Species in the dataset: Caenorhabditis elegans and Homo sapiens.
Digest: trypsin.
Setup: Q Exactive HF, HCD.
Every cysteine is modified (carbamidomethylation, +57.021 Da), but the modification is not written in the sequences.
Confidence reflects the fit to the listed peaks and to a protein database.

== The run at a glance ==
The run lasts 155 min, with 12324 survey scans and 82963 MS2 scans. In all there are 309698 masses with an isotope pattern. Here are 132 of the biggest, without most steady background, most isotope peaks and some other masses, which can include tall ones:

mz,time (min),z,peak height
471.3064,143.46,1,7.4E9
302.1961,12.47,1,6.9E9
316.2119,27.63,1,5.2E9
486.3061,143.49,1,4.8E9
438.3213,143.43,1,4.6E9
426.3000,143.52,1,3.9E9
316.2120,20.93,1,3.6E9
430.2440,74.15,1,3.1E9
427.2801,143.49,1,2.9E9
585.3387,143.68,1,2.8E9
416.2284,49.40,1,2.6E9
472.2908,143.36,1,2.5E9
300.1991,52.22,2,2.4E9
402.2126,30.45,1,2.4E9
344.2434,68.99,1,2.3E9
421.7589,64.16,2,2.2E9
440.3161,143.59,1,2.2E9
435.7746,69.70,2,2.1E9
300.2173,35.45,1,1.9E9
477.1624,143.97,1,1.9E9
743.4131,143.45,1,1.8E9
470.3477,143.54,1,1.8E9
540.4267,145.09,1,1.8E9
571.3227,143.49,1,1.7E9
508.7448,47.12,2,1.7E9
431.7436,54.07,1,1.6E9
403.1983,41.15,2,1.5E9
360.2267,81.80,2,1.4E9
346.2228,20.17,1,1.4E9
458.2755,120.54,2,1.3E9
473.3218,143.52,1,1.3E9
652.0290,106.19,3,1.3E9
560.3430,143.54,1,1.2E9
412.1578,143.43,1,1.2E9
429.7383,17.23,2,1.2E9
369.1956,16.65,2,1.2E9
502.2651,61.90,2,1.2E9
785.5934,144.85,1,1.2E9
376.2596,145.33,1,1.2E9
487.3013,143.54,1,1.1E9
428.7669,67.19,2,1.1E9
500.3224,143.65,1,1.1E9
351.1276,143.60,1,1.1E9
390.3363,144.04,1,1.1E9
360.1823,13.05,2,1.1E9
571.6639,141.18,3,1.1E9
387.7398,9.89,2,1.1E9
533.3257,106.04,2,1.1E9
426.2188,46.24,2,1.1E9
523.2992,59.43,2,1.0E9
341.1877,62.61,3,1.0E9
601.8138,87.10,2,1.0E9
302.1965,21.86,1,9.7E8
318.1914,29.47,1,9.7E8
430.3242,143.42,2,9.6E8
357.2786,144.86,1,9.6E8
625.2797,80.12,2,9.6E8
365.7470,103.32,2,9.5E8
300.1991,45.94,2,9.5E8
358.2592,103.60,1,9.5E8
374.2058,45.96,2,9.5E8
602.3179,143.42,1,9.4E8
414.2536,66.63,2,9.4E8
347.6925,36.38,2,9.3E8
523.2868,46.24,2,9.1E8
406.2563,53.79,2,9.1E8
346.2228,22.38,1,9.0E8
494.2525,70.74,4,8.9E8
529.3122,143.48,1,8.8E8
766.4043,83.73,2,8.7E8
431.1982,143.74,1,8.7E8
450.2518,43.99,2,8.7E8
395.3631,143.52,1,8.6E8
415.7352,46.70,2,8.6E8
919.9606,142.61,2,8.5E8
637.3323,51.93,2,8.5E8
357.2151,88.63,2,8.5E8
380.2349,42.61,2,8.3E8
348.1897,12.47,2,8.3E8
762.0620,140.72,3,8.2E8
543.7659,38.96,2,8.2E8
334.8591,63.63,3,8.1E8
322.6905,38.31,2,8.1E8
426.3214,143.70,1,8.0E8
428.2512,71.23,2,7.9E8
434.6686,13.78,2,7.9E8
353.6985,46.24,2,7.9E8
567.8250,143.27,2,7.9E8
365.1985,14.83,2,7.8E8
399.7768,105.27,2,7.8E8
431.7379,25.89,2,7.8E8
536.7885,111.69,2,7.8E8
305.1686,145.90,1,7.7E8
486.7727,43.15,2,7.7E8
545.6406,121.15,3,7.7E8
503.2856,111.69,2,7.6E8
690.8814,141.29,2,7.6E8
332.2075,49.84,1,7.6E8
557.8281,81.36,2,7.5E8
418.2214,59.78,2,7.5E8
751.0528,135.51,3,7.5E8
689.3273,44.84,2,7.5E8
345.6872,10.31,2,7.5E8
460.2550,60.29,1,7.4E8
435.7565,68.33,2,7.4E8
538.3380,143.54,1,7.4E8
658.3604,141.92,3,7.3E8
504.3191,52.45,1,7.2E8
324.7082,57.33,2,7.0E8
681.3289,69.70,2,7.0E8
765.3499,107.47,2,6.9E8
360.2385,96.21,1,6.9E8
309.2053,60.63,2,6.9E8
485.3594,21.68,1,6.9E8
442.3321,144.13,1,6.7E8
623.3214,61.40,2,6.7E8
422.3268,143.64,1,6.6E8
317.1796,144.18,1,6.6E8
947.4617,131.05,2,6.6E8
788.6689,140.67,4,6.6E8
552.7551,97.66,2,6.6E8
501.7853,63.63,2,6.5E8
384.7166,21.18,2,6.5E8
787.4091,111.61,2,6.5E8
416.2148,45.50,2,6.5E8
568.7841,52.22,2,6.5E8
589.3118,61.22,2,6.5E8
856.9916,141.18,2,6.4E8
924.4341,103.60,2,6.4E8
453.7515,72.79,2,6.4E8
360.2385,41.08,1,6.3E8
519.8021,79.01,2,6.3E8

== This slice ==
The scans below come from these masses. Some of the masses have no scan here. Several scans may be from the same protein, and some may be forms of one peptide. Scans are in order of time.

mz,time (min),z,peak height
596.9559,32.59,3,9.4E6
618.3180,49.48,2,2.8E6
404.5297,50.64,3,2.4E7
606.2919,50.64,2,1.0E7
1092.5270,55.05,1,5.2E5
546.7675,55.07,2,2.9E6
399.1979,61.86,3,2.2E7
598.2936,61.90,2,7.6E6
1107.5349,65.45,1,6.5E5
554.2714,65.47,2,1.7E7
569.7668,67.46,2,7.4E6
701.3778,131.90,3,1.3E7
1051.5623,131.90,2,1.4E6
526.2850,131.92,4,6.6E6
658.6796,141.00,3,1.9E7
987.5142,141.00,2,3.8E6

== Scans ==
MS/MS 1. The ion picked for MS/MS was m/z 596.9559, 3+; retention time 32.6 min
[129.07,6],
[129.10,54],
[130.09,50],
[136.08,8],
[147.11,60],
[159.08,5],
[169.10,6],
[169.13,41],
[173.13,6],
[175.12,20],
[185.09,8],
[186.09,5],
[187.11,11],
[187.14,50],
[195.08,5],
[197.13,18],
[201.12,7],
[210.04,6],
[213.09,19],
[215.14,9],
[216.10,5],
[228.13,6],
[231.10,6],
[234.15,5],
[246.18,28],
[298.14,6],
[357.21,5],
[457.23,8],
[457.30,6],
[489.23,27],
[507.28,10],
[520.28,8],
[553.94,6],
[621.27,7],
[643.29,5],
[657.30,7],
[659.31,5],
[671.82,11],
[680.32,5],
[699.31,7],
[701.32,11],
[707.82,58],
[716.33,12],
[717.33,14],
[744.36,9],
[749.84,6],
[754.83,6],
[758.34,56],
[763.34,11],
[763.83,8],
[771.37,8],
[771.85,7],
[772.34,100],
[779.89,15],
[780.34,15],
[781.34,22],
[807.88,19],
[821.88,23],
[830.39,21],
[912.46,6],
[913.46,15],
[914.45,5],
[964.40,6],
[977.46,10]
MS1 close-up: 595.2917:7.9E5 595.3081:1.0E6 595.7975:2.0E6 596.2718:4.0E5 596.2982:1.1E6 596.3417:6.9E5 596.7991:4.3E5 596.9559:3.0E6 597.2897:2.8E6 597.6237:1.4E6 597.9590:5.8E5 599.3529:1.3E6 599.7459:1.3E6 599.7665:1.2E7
ID: [Acetyl]-STAQRDEQNARDEVK 98%
Marked peaks:
m/z 147.11: y1
m/z 246.18: y2
m/z 744.36: y12++
m/z 779.89: y13++
m/z 553.94: y14+++
m/z 231.10: b2
m/z 701.32: b6
m/z 707.82: b12++
m/z 772.34: b13++
m/z 821.88: b14++
m/z 129.10: y1-H2O
m/z 130.09: y1-NH3
m/z 357.21: y3-H2O
m/z 671.82: y11-NH3++
m/z 771.37: y13-NH3++
m/z 213.09: b2-H2O
m/z 763.34: b13-H2O++
m/z 763.83: b13-NH3++
m/z 186.09: int(NA)

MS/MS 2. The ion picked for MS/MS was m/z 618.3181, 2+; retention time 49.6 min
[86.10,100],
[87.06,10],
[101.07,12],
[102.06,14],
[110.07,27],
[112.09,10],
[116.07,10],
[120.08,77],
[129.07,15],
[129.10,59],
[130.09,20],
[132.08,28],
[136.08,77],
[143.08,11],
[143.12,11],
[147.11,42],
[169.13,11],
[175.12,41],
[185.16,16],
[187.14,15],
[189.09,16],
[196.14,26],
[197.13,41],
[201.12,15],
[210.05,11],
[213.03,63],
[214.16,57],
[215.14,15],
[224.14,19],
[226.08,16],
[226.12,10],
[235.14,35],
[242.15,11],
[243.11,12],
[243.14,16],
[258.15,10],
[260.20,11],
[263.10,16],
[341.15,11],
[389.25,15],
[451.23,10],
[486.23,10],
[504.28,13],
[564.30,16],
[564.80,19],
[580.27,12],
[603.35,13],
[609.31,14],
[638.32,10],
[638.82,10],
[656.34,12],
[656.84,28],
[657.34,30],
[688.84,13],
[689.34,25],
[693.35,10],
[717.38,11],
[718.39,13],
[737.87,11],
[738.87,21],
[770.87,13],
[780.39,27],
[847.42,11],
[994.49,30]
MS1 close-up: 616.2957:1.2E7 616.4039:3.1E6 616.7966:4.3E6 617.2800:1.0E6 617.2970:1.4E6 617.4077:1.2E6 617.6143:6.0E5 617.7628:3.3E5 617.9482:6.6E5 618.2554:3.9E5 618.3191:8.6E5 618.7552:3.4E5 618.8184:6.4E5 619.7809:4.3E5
ID: QIFDEVDNKK 99%
Marked peaks:
m/z 147.11: y1
m/z 389.25: y3
m/z 504.28: y4
m/z 603.35: y5
m/z 847.42: y7
m/z 994.49: y8
m/z 242.15: b2
m/z 129.10: y1-H2O
m/z 130.09: y1-NH3
m/z 224.14: b2-H2O
m/z 486.23: b4-H2O
m/z 101.07: a1
m/z 214.16: a2
m/z 609.31: parent-H2O++
m/z 86.10: L/I immonium
m/z 87.06: N immonium
m/z 102.06: E immonium
m/z 120.08: F immonium

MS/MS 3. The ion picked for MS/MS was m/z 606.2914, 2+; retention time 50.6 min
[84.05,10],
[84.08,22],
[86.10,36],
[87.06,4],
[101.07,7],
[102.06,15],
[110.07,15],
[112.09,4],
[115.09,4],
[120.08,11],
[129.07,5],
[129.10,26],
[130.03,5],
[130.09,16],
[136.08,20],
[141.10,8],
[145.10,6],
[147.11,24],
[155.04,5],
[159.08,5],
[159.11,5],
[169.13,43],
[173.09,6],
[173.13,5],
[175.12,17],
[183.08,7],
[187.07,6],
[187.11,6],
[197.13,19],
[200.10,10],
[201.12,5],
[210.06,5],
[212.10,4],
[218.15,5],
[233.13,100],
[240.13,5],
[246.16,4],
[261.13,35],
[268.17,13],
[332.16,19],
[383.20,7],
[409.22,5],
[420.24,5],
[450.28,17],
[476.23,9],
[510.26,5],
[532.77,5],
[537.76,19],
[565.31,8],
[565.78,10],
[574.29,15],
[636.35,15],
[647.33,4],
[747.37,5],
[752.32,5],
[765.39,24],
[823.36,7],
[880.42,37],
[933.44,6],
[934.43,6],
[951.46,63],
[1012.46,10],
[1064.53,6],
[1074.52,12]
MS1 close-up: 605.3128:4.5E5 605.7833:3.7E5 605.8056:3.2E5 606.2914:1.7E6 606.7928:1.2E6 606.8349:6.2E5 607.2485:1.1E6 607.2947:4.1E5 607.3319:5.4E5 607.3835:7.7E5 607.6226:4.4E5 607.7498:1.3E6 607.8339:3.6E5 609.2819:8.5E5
ID: M[Oxidation]LADEADRFK 99%
Marked peaks:
m/z 147.11: y1
m/z 450.28: y3
m/z 565.31: y4
m/z 636.35: y5
m/z 765.39: y6
m/z 383.20: y6++
m/z 880.42: y7
m/z 951.46: y8
m/z 476.23: y8++
m/z 1064.53: y9
m/z 532.77: y9++
m/z 261.13: b2
m/z 332.16: b3
m/z 129.10: y1-H2O
m/z 130.09: y1-NH3
m/z 747.37: y6-H2O
m/z 933.44: y8-H2O
m/z 934.43: y8-NH3
m/z 197.13: b2-CH4SO
m/z 268.17: b3-CH4SO
m/z 233.13: a2
m/z 574.29: parent-CH4SO++
m/z 159.08: int(AD-CO)
m/z 187.07: int(AD)
m/z 84.05: E-H2O immonium
m/z 84.08: K-NH3 immonium
m/z 86.10: L/I immonium
m/z 102.06: E immonium
m/z 112.09: R-NH3 immonium
m/z 120.08: F immonium

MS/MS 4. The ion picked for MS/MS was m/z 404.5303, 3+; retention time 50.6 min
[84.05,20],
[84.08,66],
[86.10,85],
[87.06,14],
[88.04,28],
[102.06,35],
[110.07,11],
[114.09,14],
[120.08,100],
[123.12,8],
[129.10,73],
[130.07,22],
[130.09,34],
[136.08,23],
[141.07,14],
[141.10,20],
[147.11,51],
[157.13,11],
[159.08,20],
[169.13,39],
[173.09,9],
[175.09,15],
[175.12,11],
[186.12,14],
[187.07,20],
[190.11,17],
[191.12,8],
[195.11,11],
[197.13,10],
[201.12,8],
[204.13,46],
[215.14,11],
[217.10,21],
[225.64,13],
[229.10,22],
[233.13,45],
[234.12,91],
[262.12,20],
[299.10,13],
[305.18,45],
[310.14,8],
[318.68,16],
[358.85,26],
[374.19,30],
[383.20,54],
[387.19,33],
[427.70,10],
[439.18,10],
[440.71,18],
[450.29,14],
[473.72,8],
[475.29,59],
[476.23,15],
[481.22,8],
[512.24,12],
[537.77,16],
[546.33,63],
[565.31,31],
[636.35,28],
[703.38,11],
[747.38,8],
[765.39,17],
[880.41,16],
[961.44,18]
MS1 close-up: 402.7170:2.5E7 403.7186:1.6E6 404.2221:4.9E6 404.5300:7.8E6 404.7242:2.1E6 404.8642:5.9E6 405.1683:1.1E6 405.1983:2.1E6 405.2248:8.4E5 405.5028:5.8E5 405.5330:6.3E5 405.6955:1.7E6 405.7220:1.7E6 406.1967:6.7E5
Same neutral mass as scan 3, in a different charge state and at about the same time. The peaks in common include scan 3's y1, y3, y4, y5, y6, y6++, y7 and y8++.
ID: M[Oxidation]LADEADRFK 99%
Marked peaks:
m/z 147.11: y1
m/z 450.29: y3
m/z 225.64: y3++
m/z 565.31: y4
m/z 636.35: y5
m/z 318.68: y5++
m/z 765.39: y6
m/z 383.20: y6++
m/z 880.41: y7
m/z 440.71: y7++
m/z 476.23: y8++
m/z 129.10: y1-H2O
m/z 130.09: y1-NH3
m/z 747.38: y6-H2O
m/z 374.19: y6-H2O++
m/z 197.13: b2-CH4SO
m/z 512.24: b5-CH4SO
m/z 233.13: a2
m/z 84.05: E-H2O immonium
m/z 84.08: K-NH3 immonium
m/z 86.10: L/I immonium
m/z 88.04: D immonium
m/z 102.06: E immonium
m/z 120.08: F immonium

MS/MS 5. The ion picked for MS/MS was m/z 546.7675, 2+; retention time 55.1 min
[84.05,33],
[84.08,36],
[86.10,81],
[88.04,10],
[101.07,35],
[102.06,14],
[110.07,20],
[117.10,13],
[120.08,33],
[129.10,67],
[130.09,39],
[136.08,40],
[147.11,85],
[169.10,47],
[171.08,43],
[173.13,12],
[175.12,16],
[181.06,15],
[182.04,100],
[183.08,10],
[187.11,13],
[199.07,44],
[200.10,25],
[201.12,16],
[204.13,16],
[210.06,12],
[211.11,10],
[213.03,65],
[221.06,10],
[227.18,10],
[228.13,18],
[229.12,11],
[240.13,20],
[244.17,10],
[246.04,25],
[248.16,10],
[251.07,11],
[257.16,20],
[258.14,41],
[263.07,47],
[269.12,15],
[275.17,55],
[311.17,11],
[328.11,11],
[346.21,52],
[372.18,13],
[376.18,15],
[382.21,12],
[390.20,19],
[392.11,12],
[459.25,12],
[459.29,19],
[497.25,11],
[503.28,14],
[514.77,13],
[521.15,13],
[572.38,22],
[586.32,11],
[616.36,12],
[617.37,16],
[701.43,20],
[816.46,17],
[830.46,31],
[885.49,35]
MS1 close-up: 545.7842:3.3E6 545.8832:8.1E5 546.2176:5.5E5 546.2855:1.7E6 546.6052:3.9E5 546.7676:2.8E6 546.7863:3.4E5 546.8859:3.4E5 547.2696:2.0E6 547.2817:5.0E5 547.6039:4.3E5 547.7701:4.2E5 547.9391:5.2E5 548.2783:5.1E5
ID: DM[Oxidation]EELLAQK 99%
Marked peaks:
m/z 147.11: y1
m/z 275.17: y2
m/z 346.21: y3
m/z 459.29: y4
m/z 572.38: y5
m/z 830.46: y7
m/z 263.07: b2
m/z 392.11: b3
m/z 521.15: b4
m/z 129.10: y1-H2O
m/z 130.09: y1-NH3
m/z 257.16: y2-H2O
m/z 258.14: y2-NH3
m/z 199.07: b2-CH4SO
m/z 328.11: b3-CH4SO
m/z 88.04: a1
m/z 514.77: parent-CH4SO++
m/z 372.18: int(EEL)
m/z 84.05: E-H2O immonium
m/z 84.08: K-NH3 immonium
m/z 86.10: L/I immonium
m/z 101.07: Q immonium
m/z 102.06: E immonium

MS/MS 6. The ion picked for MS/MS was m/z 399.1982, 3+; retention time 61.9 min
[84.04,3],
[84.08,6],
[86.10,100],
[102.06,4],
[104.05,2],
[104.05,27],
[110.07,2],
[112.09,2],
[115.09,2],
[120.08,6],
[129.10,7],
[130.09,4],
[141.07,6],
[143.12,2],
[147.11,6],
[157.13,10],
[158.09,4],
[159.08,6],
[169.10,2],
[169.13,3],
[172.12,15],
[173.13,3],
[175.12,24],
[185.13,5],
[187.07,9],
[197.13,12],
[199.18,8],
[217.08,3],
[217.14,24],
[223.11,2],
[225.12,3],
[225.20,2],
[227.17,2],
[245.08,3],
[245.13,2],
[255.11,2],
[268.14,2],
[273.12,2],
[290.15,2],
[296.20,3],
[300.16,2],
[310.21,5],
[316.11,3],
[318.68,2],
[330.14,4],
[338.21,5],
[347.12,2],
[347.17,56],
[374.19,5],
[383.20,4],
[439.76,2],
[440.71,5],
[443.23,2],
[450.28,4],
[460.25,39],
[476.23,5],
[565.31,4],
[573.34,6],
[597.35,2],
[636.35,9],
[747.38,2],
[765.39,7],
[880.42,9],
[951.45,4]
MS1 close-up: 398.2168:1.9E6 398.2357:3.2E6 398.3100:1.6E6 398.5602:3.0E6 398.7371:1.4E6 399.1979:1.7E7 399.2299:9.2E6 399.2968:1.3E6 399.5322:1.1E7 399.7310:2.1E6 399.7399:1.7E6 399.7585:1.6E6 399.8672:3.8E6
Compared with scan 3, this peptide measures about 16.00 Da lighter. The peaks in common include that scan's y3, y4, y5, y6, y6++, y7, y8 and y8++. Moved by the same mass: that scan's b2 to 245.13.
ID: MLADEADRFK 99%
Marked peaks:
m/z 147.11: y1
m/z 450.28: y3
m/z 565.31: y4
m/z 636.35: y5
m/z 318.68: y5++
m/z 765.39: y6
m/z 383.20: y6++
m/z 880.42: y7
m/z 440.71: y7++
m/z 951.45: y8
m/z 476.23: y8++
m/z 245.13: b2
m/z 129.10: y1-H2O
m/z 130.09: y1-NH3
m/z 747.38: y6-H2O
m/z 374.19: y6-H2O++
m/z 217.14: a2
m/z 157.13: int(LA-CO)
m/z 159.08: int(AD-CO)
m/z 185.13: int(LA)
m/z 187.07: int(AD)
m/z 217.08: int(DE-CO)
m/z 245.08: int(DE)
m/z 300.16: int(LAD)
m/z 316.11: int(ADE)
m/z 84.04: E-H2O immonium
m/z 84.08: K-NH3 immonium
m/z 86.10: L/I immonium
m/z 102.06: E immonium
m/z 104.05: M immonium
m/z 112.09: R-NH3 immonium
m/z 120.08: F immonium

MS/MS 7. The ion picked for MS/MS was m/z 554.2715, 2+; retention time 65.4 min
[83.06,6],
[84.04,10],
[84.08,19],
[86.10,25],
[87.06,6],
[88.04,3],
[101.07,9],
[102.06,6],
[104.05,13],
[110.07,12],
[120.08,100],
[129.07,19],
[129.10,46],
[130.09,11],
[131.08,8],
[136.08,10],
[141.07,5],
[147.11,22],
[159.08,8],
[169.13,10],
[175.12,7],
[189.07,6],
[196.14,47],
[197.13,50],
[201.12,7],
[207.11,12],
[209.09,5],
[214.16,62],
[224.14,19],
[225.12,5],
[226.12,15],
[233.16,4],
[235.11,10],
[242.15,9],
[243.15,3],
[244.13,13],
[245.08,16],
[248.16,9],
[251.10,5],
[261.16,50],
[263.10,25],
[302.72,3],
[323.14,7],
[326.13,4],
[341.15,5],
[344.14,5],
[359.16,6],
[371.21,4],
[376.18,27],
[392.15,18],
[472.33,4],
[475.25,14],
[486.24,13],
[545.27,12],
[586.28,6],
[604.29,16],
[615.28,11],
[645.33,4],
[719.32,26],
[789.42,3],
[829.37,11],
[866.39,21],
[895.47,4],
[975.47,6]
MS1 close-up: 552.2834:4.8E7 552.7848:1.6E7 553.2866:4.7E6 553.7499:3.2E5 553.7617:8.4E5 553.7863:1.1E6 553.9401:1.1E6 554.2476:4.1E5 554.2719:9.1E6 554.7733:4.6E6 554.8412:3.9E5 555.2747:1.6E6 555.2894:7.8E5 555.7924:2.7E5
Relative to scan 2, the neutral mass is about 128.09 Da lighter. Shared peaks include that scan's b2 and y1. Moved by the same mass: scan 2's y3 to 261.16 (y2 here), y4 to 376.18 (y3 here), y5 to 475.25 (y4 here), y7 to 719.32 (y6 here), y8 to 866.39 (y7 here).
ID: QIFDEVDNK 99%
Marked peaks:
m/z 147.11: y1
m/z 261.16: y2
m/z 376.18: y3
m/z 475.25: y4
m/z 604.29: y5
m/z 719.32: y6
m/z 866.39: y7
m/z 242.15: b2
m/z 129.10: y1-H2O
m/z 130.09: y1-NH3
m/z 243.15: y2-H2O
m/z 244.13: y2-NH3
m/z 359.16: y3-NH3
m/z 586.28: y5-H2O
m/z 224.14: b2-H2O
m/z 225.12: b2-NH3
m/z 371.21: b3-H2O
m/z 486.24: b4-H2O
m/z 615.28: b5-H2O
m/z 829.37: b7-H2O
m/z 101.07: a1
m/z 214.16: a2
m/z 545.27: parent-H2O++
m/z 235.11: int(FD-CO)
m/z 245.08: int(DE)
m/z 263.10: int(FD)
m/z 326.13: int(DEV-H2O)
m/z 344.14: int(DEV)
m/z 392.15: int(FDE)
m/z 84.04: E-H2O immonium
m/z 84.08: K-NH3 immonium
m/z 86.10: L/I immonium
m/z 87.06: N immonium
m/z 88.04: D immonium
m/z 102.06: E immonium
m/z 120.08: F immonium

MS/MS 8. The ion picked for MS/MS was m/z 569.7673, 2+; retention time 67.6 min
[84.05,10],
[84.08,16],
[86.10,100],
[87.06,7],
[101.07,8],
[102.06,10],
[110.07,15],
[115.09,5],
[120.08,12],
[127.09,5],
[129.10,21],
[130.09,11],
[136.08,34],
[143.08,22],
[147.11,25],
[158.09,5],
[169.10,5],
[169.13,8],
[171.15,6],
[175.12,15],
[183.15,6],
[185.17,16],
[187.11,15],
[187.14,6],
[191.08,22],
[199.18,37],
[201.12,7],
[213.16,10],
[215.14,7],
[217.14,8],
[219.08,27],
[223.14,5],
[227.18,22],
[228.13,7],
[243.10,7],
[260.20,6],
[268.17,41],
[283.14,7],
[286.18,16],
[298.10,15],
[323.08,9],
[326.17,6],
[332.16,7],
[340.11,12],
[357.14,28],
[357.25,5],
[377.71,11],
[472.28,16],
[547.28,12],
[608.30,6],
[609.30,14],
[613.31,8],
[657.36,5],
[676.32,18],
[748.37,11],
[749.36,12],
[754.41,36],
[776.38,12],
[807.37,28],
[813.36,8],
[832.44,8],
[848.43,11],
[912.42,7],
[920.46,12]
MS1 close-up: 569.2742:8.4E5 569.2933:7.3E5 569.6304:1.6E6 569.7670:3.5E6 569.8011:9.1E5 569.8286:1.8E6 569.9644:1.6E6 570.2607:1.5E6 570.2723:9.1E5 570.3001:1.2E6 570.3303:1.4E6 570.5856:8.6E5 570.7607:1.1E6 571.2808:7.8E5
ID: SMIMESEVGR 99%
Marked peaks:
m/z 175.12: y1
m/z 547.28: y5
m/z 676.32: y6
m/z 807.37: y7
m/z 920.46: y8
m/z 219.08: b2
m/z 332.16: b3
m/z 158.09: y1-NH3
m/z 191.08: a2
m/z 84.05: E-H2O immonium
m/z 86.10: L/I immonium
m/z 102.06: E immonium

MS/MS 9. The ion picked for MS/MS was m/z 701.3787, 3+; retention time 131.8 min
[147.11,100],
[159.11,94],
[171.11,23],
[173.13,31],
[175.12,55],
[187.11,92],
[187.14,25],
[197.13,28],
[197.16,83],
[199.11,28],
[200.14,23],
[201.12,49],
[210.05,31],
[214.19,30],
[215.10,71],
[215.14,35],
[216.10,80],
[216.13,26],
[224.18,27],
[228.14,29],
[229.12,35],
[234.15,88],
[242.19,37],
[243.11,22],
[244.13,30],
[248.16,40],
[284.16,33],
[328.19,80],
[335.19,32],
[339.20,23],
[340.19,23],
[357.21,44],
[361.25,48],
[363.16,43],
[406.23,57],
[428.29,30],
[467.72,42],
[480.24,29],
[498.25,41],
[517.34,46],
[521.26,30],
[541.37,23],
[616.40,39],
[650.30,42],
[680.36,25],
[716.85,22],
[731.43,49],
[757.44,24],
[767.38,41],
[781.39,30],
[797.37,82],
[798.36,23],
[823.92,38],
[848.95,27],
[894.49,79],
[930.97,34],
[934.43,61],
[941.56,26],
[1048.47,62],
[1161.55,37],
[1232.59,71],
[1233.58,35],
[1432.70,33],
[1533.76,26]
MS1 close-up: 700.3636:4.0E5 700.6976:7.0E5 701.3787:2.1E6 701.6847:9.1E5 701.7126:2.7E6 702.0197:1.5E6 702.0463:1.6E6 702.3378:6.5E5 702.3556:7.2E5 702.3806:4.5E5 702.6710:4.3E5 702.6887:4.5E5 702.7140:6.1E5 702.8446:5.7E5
ID: KIDVLTSIALNHFEDATSK 99%
Marked peaks:
m/z 147.11: y1
m/z 234.15: y2
m/z 335.19: y3
m/z 406.23: y4
m/z 521.26: y5
m/z 650.30: y6
m/z 797.37: y7
m/z 934.43: y8
m/z 467.72: y8++
m/z 1048.47: y9
m/z 1161.55: y10
m/z 1232.59: y11
m/z 1432.70: y13
m/z 716.85: y13++
m/z 1533.76: y14
m/z 767.38: y14++
m/z 823.92: y15++
m/z 930.97: y17++
m/z 242.19: b2
m/z 357.21: b3
m/z 757.44: b7
m/z 941.56: b9
m/z 848.95: b15++
m/z 216.13: y2-H2O
m/z 224.18: b2-H2O
m/z 339.20: b3-H2O
m/z 340.19: b3-NH3
m/z 214.19: a2
m/z 173.13: int(SI-CO)
m/z 187.11: int(DV-CO)
m/z 187.14: int(LT-CO)
m/z 197.13: int(LT-H2O)
m/z 200.14: int(LN-CO)
m/z 201.12: int(SI)
m/z 215.10: int(DV)
m/z 215.14: int(LT)
m/z 228.14: int(LN)
m/z 229.12: int(ID)
m/z 328.19: int(IDV)

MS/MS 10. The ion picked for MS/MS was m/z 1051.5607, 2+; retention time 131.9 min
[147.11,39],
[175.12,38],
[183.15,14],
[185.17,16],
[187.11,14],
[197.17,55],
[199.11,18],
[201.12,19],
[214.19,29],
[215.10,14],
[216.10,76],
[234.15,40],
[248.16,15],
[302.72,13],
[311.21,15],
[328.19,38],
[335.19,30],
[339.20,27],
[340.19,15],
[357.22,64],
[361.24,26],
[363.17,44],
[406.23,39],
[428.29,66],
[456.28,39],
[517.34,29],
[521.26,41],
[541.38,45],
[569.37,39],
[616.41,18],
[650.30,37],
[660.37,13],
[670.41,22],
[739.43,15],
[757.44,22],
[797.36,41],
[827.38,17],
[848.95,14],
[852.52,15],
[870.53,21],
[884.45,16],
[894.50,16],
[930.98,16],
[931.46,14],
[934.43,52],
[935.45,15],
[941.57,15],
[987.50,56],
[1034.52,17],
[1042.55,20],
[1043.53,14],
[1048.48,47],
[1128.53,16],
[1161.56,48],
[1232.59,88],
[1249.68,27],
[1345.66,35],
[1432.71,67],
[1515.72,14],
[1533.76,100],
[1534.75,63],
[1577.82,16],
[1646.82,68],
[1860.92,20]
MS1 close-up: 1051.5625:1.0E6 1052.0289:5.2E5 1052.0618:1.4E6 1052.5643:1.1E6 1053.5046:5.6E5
Same neutral mass as scan 9, at another charge and at about the same time. The peaks in common include that scan's y7, y8, y9, y10, y11, y13, y14 and y17++.
ID: KIDVLTSIALNHFEDATSK 99%
Marked peaks:
m/z 147.11: y1
m/z 234.15: y2
m/z 335.19: y3
m/z 406.23: y4
m/z 521.26: y5
m/z 650.30: y6
m/z 797.36: y7
m/z 934.43: y8
m/z 1048.48: y9
m/z 1161.56: y10
m/z 1232.59: y11
m/z 1345.66: y12
m/z 1432.71: y13
m/z 1533.76: y14
m/z 1646.82: y15
m/z 1860.92: y17
m/z 930.98: y17++
m/z 987.50: y18++
m/z 357.22: b3
m/z 456.28: b4
m/z 569.37: b5
m/z 670.41: b6
m/z 757.44: b7
m/z 870.53: b8
m/z 941.57: b9
m/z 848.95: b15++
m/z 884.45: b16++
m/z 1515.72: y14-H2O
m/z 339.20: b3-H2O
m/z 340.19: b3-NH3
m/z 739.43: b7-H2O
m/z 852.52: b8-H2O
m/z 214.19: a2
m/z 428.29: a4
m/z 1042.55: parent-H2O++
m/z 187.11: int(DV-CO)
m/z 201.12: int(SI)
m/z 215.10: int(DV)
m/z 328.19: int(IDV)
Likely co-fragmented peptide: TNFYAEQGGQIYDVGVLTK, charge 2, m/z 1052.03; its peaks: b2 216.10, y2 248.16, y3 361.24, b3 363.17, y5 517.34, y6 616.41, y8 894.50, y12 1249.68, y15 1577.82

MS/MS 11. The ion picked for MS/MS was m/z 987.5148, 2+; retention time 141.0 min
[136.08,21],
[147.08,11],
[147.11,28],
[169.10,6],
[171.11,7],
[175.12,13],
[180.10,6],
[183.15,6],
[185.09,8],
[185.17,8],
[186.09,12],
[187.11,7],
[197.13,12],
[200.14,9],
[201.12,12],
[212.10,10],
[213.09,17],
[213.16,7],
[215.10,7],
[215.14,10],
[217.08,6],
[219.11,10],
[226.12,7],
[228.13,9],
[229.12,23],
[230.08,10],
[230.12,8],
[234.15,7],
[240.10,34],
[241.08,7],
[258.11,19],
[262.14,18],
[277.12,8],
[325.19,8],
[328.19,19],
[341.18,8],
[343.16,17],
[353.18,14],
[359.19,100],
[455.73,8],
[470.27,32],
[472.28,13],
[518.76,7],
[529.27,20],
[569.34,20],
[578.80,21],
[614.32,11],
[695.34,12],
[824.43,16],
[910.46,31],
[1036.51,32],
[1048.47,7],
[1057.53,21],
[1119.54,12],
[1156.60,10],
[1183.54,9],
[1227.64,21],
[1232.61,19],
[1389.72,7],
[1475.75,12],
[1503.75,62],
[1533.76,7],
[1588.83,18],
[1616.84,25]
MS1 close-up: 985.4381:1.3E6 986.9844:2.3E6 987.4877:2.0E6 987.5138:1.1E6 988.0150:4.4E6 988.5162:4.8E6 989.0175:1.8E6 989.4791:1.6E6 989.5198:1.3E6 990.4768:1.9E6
Relative to scan 10, the neutral mass is about 128.09 Da lighter. The peaks in common include scan 10's y1, y2, y9, y11 and y14. Moved by the same mass: that scan's b3 to 229.12 (b2 here), b4 to 328.19 (b3 here).
ID: IDVLTSIALNHFEDATSK 90%
Marked peaks:
m/z 147.11: y1
m/z 234.15: y2
m/z 1048.47: y9
m/z 1232.61: y11
m/z 1533.76: y14
m/z 229.12: b2
m/z 328.19: b3
m/z 201.12: a2

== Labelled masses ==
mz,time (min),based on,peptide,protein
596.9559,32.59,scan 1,[Acetyl]-STAQRDEQNARDEVK,Protein containing ALS2cr12 (ALS2CR12) signature (Q22882)
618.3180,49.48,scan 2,QIFDEVDNKK,Protein containing ALS2cr12 (ALS2CR12) signature (Q22882)
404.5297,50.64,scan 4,M[Oxidation]LADEADRFK,Protein containing ALS2cr12 (ALS2CR12) signature (Q22882)
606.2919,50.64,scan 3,M[Oxidation]LADEADRFK,Protein containing ALS2cr12 (ALS2CR12) signature (Q22882)
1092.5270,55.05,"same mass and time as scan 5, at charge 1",DM[Oxidation]EELLAQK,Protein containing ALS2cr12 (ALS2CR12) signature (Q22882)
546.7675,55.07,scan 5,DM[Oxidation]EELLAQK,Protein containing ALS2cr12 (ALS2CR12) signature (Q22882)
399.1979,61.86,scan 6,MLADEADRFK,Protein containing ALS2cr12 (ALS2CR12) signature (Q22882)
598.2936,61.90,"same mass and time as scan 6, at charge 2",MLADEADRFK,Protein containing ALS2cr12 (ALS2CR12) signature (Q22882)
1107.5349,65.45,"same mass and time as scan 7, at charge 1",QIFDEVDNK,Protein containing ALS2cr12 (ALS2CR12) signature (Q22882)
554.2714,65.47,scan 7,QIFDEVDNK,Protein containing ALS2cr12 (ALS2CR12) signature (Q22882)
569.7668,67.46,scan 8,SMIMESEVGR,Protein containing ALS2cr12 (ALS2CR12) signature (Q22882)
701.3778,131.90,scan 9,KIDVLTSIALNHFEDATSK,Protein containing ALS2cr12 (ALS2CR12) signature (Q22882)
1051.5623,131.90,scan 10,KIDVLTSIALNHFEDATSK,Protein containing ALS2cr12 (ALS2CR12) signature (Q22882)
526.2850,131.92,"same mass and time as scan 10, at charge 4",KIDVLTSIALNHFEDATSK,Protein containing ALS2cr12 (ALS2CR12) signature (Q22882)
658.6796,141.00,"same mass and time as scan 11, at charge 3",IDVLTSIALNHFEDATSK,Protein containing ALS2cr12 (ALS2CR12) signature (Q22882)
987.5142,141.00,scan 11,IDVLTSIALNHFEDATSK,Protein containing ALS2cr12 (ALS2CR12) signature (Q22882)

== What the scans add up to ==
- Scans 1, 2, 3, 4, 5, 6, 7, 8, 9, 10 and 11: 8 peptides of Protein containing ALS2cr12 (ALS2CR12) signature (B0507.8, Q22882). These scans cover residues 2-16, 49-58, 93-111 and 130-158 of its 396 residues.